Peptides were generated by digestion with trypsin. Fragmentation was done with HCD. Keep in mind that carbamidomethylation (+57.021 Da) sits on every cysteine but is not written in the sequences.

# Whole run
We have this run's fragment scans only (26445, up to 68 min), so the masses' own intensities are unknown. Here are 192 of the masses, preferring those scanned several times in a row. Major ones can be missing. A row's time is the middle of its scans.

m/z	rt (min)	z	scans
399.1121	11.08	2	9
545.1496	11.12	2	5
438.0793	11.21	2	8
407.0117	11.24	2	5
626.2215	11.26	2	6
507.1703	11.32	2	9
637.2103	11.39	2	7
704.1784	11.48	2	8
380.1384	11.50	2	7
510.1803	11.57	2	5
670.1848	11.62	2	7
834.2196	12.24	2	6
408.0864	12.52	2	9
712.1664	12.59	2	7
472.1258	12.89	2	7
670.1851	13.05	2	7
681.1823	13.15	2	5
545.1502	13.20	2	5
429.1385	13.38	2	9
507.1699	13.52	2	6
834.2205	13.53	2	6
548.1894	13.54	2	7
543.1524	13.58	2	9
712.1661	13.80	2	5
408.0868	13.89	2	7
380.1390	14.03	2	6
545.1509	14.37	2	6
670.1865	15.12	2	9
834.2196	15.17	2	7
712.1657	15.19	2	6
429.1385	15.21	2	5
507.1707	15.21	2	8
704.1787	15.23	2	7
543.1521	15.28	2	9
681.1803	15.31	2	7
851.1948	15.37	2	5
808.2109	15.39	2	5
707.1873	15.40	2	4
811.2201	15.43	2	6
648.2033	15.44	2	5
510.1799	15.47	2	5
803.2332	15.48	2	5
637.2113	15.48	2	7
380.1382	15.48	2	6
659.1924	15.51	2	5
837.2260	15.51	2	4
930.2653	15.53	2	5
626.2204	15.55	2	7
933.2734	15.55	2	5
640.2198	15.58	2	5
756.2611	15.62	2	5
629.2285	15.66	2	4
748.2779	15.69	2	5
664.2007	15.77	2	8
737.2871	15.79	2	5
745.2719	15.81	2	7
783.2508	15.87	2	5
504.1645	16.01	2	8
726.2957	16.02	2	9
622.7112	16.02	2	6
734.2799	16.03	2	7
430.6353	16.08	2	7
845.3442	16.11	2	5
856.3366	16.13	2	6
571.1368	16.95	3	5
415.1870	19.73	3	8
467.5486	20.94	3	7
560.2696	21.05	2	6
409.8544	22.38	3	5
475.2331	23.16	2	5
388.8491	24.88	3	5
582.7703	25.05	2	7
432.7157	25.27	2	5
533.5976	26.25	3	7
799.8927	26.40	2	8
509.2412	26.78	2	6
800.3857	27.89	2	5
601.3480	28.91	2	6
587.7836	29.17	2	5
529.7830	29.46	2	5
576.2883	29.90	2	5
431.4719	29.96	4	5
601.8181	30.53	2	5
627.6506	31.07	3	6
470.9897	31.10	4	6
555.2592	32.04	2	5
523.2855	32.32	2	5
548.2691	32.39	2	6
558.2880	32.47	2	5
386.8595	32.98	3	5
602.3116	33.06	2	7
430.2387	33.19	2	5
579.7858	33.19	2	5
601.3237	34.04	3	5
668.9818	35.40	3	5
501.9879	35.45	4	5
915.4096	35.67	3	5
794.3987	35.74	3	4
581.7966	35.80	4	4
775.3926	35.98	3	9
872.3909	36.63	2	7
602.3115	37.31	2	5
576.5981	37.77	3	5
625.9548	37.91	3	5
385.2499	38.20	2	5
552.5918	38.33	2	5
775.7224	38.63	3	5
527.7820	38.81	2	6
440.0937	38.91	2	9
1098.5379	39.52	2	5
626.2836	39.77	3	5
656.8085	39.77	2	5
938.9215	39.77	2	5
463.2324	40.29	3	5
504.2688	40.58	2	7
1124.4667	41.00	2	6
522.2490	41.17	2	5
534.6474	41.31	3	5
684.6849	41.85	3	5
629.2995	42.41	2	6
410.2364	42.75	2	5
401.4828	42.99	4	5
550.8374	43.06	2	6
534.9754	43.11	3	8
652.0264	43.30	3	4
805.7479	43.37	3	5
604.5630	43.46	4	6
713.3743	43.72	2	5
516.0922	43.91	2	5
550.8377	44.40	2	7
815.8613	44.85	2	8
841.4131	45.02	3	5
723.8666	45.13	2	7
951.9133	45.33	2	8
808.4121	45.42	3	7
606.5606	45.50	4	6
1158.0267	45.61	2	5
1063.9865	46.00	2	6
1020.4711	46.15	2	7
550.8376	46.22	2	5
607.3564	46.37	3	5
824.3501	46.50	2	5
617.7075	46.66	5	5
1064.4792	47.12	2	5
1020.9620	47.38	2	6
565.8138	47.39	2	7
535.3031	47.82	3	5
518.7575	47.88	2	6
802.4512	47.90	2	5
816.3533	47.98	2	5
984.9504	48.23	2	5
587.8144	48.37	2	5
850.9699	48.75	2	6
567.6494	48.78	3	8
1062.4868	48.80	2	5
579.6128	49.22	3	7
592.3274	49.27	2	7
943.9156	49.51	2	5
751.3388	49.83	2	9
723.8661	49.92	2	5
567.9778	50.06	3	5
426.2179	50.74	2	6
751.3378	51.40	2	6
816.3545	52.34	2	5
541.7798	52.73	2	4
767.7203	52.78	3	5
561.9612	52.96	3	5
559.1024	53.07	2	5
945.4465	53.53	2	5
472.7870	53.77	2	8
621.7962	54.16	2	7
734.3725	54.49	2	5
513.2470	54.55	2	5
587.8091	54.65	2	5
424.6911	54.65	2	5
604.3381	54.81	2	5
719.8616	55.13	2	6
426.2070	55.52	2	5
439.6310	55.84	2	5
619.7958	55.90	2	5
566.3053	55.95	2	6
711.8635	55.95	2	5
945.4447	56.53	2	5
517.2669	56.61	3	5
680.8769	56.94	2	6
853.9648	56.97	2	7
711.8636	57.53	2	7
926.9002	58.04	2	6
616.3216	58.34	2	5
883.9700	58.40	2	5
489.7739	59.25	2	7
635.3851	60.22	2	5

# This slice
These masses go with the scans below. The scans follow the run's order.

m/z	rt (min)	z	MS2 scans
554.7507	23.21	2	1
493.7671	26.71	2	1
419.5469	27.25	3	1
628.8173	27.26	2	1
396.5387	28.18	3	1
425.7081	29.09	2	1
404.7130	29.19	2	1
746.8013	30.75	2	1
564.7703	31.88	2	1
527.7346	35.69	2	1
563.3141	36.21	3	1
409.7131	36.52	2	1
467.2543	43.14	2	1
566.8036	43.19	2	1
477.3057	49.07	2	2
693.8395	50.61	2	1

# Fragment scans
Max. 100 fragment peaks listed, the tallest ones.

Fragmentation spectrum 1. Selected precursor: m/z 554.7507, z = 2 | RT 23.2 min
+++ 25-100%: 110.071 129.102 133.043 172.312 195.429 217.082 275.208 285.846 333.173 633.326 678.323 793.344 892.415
Likeliest peptide: TDVCGEGDKK, 0.90
Annotated peaks: y1-H2O 129.102, immonium C(cam) 133.043, b2 217.082, y2 275.208, y6 633.326, y7 793.344, y8 892.415

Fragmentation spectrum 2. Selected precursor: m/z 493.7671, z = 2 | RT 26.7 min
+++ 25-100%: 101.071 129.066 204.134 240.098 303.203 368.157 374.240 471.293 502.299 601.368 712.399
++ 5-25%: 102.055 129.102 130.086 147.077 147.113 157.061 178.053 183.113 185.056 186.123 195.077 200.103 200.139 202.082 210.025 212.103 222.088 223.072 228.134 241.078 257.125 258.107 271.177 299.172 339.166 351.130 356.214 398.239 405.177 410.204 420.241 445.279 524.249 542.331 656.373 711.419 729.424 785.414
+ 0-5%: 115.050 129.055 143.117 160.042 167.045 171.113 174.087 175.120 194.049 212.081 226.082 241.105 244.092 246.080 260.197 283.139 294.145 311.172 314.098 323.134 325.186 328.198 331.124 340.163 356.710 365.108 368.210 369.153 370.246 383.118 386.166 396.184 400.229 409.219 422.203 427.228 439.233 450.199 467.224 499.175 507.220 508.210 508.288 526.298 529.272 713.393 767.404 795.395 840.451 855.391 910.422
Likeliest peptide: EQQVGAAVGK, 0.99
Annotated peaks: immonium Q 101.071, a1 102.055, int GA 129.066, y1-H2O 129.102, y1-NH3 130.086, int AV-CO 143.117, y1 147.113, int AV 171.113, y2-H2O 186.123, int GAA 200.103, int QV-CO 200.139, y2 204.134, int QV 228.134, b2-H2O 240.098, int QQ 257.125, b2 258.107, int VGAA 299.172, y3 303.203, b3-H2O 368.157, y4 374.240, b3 386.166, y5 445.279, b4-H2O 467.224, y6 502.299, b5-H2O 524.249, y7 601.368, y8-NH3 712.399, y8 729.424, y9-NH3 840.451
Apparently also in the isolation window: SNENAPNIK/2 at m/z 493.75, with b2 202.082, y2 260.197, b3 331.124, y4 471.293, y5 542.331, y6 656.373, y7 785.414

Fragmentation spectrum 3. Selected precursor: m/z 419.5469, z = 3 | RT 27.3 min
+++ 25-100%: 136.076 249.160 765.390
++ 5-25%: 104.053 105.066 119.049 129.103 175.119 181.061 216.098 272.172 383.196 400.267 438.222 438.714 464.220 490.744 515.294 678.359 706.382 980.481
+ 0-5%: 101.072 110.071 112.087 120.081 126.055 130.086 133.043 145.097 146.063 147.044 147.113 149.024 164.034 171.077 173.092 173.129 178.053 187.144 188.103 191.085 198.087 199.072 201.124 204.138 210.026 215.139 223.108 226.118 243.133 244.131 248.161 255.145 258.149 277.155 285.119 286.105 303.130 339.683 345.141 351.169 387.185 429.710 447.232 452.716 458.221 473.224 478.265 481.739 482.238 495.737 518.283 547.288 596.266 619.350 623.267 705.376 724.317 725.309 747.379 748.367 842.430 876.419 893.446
Likeliest peptide: YISQSYDKPR, 0.99
Annotated peaks: immonium Q 101.072, immonium R-NH3 112.087, immonium Y 136.076, int IS-CO 173.129, y1 175.119, int SQ-CO 188.103, int SQ-H2O 198.087, int IS 201.124, int SQ 216.098, int DK 244.131, a2 249.160, y2-NH3 255.145, y4(2+) 258.149, y2 272.172, b2 277.155, int SQS-H2O 285.119, int SQS 303.130, y5(2+) 339.683, y6(2+) 383.196, y3 400.267, y7-H2O(2+) 438.222, y7-NH3(2+) 438.714, y7(2+) 447.232, y8-H2O(2+) 481.739, y8-H2O(2+) iso1 482.238, y8(2+) 490.744, y4 515.294, y9(2+) 547.288, y5 678.359, b6-NH3 725.309, y6-H2O 747.379, y6-NH3 748.367, y6 765.390, y7-NH3 876.419, y7 893.446, y8 980.481

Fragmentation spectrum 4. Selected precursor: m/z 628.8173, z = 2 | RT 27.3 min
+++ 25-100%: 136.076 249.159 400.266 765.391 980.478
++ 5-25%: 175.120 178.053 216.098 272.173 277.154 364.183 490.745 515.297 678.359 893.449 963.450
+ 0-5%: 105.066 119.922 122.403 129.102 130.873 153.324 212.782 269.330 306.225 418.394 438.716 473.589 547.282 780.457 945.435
The same neutral mass as scan 3, at another charge and at about the same time. Recurring here: that scan's y3, y4, y5, y6, y7, y8, y8(2+) and y9(2+).
Likeliest peptide: YISQSYDKPR, 0.99
Annotated peaks: immonium Y 136.076, y1 175.120, int SQ 216.098, a2 249.159, y2 272.173, b2 277.154, b3 364.183, y3 400.266, y7-NH3(2+) 438.716, y8(2+) 490.745, y4 515.297, y9(2+) 547.282, y5 678.359, y6 765.391, y7 893.449, y8-NH3 963.450, y8 980.478

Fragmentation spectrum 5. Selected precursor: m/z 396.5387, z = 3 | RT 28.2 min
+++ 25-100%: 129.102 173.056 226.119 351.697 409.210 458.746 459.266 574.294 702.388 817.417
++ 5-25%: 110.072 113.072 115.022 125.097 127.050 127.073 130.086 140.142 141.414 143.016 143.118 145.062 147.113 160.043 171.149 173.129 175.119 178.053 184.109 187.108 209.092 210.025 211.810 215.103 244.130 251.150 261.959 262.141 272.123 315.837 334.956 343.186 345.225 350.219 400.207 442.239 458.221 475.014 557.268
Likeliest peptide: DGVVDKDNGIR, 0.99
Annotated peaks: a2 145.062, b2 173.056, y1 175.119, int VD-CO 187.108, int VD 215.103, a3 244.130, b3 272.123, y6-NH3(2+) 343.186, y3 345.225, y6(2+) 351.697, y7-H2O(2+) 400.207, y7(2+) 409.210, y4-NH3 442.239, int VDKD 458.221, y8(2+) 458.746, y4 459.266, y5-NH3 557.268, y5 574.294, y6 702.388, y7 817.417

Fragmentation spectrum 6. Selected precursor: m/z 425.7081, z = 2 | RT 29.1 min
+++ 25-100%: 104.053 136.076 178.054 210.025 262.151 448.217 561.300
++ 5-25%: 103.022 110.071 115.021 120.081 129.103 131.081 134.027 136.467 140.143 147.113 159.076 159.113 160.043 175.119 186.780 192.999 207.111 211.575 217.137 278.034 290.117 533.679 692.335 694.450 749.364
Likeliest peptide: TGMIADSR, 0.99
Annotated peaks: immonium M 104.053, a2 131.081, b2 159.076, y1 175.119, y2 262.151, b3 290.117, y4 448.217, y5 561.300, y6 692.335, y7 749.364

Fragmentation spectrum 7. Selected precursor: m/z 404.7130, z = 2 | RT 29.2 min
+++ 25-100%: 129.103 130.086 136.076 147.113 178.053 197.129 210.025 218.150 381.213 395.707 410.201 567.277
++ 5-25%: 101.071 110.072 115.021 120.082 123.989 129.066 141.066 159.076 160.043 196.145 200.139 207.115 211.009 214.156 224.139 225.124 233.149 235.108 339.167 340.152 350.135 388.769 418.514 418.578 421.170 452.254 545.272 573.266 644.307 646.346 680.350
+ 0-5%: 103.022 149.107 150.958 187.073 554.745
Likeliest peptide: QLDAYAK, 0.99
Annotated peaks: a1 101.071, y1-H2O 129.103, y1-NH3 130.086, immonium Y 136.076, y1 147.113, int DA-CO 159.076, int DA 187.073, y2-H2O 200.139, int AY-CO 207.115, a2 214.156, y2 218.150, b2-H2O 224.139, b2-NH3 225.124, int AY 235.108, b3-H2O 339.167, b3-NH3 340.152, int DAY 350.135, y3 381.213, precursor-H2O(2+) 395.707, b4-H2O 410.201, int DAYA 421.170, y4 452.254, y5 567.277, b5-H2O 573.266, b6-H2O 644.307

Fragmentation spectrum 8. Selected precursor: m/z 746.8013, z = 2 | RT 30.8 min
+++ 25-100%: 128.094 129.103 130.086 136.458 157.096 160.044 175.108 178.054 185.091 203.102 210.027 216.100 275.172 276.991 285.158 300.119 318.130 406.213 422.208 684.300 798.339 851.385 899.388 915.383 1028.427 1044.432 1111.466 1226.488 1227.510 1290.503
Likeliest peptide: TTDM[Oxidation]ETNYDMGAK, 0.90 / TTDMETNYDM[Oxidation]GAK, 0.05
Too few site-determining ions to place the modification firmly.
Annotated peaks under the best match: y1-H2O 129.103, y1-NH3 130.086, a2 175.108, b2-H2O 185.091, b2 203.102, int TN 216.100, y3 275.172, b3-H2O 300.119, b3 318.130, y4 406.213, y6 684.300, y7 798.339, y8 899.388, y9 1028.427, y10-CH4SO 1111.466, y11 1290.503

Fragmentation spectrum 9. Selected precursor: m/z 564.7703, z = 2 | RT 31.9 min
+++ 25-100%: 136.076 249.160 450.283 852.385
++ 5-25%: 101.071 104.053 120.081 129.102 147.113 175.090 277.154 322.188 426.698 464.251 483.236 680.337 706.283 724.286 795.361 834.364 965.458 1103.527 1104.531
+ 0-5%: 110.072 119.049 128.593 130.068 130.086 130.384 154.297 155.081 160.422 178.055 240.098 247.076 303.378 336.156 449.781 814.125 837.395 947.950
Likeliest peptide: YIGDDDFRK, 0.99
Annotated peaks: immonium F 120.081, y1-H2O 129.102, y1-NH3 130.086, immonium Y 136.076, y1 147.113, a2 249.160, b2 277.154, y7(2+) 426.698, y3 450.283, y8(2+) 483.236, y5 680.337, y6 795.361, y7-H2O 834.364, y7 852.385, y8 965.458

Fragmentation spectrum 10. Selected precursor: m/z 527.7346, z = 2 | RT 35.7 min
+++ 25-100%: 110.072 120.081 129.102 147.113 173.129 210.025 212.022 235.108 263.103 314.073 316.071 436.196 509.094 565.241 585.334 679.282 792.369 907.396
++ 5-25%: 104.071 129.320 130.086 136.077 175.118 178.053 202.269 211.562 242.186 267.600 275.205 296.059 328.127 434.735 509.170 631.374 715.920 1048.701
Likeliest peptide: FDINETCR, 0.98
Annotated peaks: immonium F 120.081, y1 175.118, a2 235.108, b2 263.103, y3 436.196, y4 565.241, y5 679.282, y6 792.369, y7 907.396

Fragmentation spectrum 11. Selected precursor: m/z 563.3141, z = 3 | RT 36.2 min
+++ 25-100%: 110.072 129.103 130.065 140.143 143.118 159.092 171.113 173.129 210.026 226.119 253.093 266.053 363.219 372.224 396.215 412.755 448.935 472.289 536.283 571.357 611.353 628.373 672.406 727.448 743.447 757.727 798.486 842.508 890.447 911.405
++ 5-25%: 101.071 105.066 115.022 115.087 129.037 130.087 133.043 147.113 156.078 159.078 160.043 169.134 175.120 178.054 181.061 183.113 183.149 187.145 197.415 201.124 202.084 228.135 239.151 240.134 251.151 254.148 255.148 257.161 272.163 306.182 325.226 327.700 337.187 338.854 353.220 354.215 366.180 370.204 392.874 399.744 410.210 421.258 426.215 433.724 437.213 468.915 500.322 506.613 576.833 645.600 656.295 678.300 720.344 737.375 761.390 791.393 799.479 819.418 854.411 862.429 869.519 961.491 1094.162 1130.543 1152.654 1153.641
Likeliest peptide: VAIHDPWAAVQKPQK, 0.99
Annotated peaks: immonium Q 101.071, immonium H 110.072, y1-H2O 129.103, y1-NH3 130.087, a2 143.118, y1 147.113, immonium W 159.092, b2 171.113, y2-H2O 257.161, y5-NH3(2+) 306.182, y3-H2O 354.215, int IHD 366.180, y3 372.224, y7(2+) 399.744, b7(2+) 410.210, b4 421.258, int PWAA 426.215, int AIHD 437.213, y12(3+) 468.915, y4 500.322, y13(3+) 506.613, b5 536.283, y10(2+) 576.833, y5-NH3 611.353, y5 628.373, y6 727.448, y7 798.486, b7 819.418, y8 869.519, b8 890.447, b9 961.491, y10 1152.654

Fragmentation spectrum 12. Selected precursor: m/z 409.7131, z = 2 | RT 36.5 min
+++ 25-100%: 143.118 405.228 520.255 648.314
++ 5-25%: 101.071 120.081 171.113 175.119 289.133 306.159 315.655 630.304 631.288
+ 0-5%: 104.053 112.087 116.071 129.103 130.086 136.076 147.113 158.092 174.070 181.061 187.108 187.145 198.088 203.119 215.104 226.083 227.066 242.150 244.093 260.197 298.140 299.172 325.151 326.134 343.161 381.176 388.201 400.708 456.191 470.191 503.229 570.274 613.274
Likeliest peptide: GIQDVMR, 0.99
Annotated peaks: immonium Q 101.071, immonium M 104.053, immonium R-NH3 112.087, a2 143.118, y1-NH3 158.092, b2 171.113, y1 175.119, int DV-CO 187.108, int DV 215.104, int IQ 242.150, int QD 244.093, y2-NH3 289.133, b3 299.172, y2 306.159, y5-H2O(2+) 315.655, int QDV 343.161, y3-NH3 388.201, precursor-H2O(2+) 400.708, y3 405.228, y4-NH3 503.229, y4 520.255, y5-H2O 630.304, y5-NH3 631.288, y5 648.314

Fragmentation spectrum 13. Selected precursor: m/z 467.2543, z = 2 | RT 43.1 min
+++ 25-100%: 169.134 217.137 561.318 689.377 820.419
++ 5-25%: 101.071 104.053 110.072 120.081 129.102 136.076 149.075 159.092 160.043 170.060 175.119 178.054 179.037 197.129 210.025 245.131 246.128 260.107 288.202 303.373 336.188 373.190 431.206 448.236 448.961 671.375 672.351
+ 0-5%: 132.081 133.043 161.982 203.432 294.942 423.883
Likeliest peptide: IMQLCLR, 0.99
Annotated peaks: immonium Q 101.071, immonium M 104.053, immonium C(cam) 133.043, y1 175.119, a2 217.137, b2 245.131, int MQ 260.107, y2 288.202, b3 373.190, y3-NH3 431.206, y3 448.236, y4 561.318, y5-NH3 672.351, y5 689.377, y6 820.419

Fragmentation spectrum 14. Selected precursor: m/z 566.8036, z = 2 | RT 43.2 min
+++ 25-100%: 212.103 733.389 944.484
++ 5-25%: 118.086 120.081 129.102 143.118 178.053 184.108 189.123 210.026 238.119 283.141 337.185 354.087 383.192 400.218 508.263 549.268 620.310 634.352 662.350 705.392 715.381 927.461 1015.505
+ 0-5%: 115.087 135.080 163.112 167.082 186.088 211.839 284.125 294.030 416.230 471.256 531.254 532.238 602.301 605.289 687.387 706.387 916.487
Likeliest peptide: KGFTDIAPNAV, 0.99
Annotated peaks: y1 118.086, immonium F 120.081, int PN-CO 184.108, int NA 186.088, y2 189.123, int PN 212.103, int APN 283.141, y4-NH3 383.192, y4 400.218, b4-H2O 416.230, y5 471.256, b10(2+) 508.263, b5-H2O 531.254, b5-NH3 532.238, b5 549.268, a6 634.352, b6 662.350, a7 705.392, b7-H2O 715.381, b7 733.389, a9 916.487, b9-NH3 927.461, b9 944.484

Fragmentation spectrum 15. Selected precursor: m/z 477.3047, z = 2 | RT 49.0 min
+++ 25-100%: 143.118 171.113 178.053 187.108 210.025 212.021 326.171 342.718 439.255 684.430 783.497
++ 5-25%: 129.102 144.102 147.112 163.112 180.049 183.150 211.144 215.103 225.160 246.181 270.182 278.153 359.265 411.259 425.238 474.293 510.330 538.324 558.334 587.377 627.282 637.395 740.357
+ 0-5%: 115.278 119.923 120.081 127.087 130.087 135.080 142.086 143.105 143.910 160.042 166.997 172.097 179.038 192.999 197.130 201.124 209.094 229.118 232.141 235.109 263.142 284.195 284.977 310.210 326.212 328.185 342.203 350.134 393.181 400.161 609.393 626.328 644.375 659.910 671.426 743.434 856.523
Likeliest peptide: AVVPLDLVK, 0.99
Annotated peaks: y1-H2O 129.102, y1-NH3 130.087, a2 143.118, y1 147.112, b2 171.113, int PL-CO 183.150, int VP 197.130, int LD-CO 201.124, int PL 211.144, int LD 229.118, y2 246.181, b3 270.182, int VPL 310.210, int PLD 326.171, int DLV 328.185, int LDL 342.203, y6(2+) 342.718, y3 359.265, int VPLD 425.238, int PLDL 439.255, y4 474.293, int PLDLV 538.324, y5 587.377, y6 684.430, y7 783.497

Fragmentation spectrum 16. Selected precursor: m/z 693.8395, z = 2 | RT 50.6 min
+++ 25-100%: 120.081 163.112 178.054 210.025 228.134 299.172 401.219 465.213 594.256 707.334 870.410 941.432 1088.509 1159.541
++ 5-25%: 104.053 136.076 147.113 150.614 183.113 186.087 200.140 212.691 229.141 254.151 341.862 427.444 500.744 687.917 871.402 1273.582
Likeliest peptide: INAFAYLECSAK, 0.99
Annotated peaks: immonium F 120.081, immonium Y 136.076, y1 147.113, int NA 186.087, a2 200.140, b2 228.134, b3 299.172, y4 465.213, y5 594.256, y6 707.334, y7 870.410, y8 941.432, y9 1088.509, y10 1159.541, y11 1273.582

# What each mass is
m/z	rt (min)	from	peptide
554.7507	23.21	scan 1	TDVCGEGDKK
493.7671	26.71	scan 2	EQQVGAAVGK
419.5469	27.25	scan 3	YISQSYDKPR
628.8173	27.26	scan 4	YISQSYDKPR
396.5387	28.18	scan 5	DGVVDKDNGIR
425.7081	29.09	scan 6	TGMIADSR
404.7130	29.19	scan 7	QLDAYAK
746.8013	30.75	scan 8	TTDM[Oxidation]ETNYDMGAK (site uncertain)
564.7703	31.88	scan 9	YIGDDDFRK
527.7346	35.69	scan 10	FDINETCR
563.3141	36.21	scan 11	VAIHDPWAAVQKPQK
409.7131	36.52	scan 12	GIQDVMR
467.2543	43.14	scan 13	IMQLCLR
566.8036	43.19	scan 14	KGFTDIAPNAV
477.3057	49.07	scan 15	AVVPLDLVK
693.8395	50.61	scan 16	INAFAYLECSAK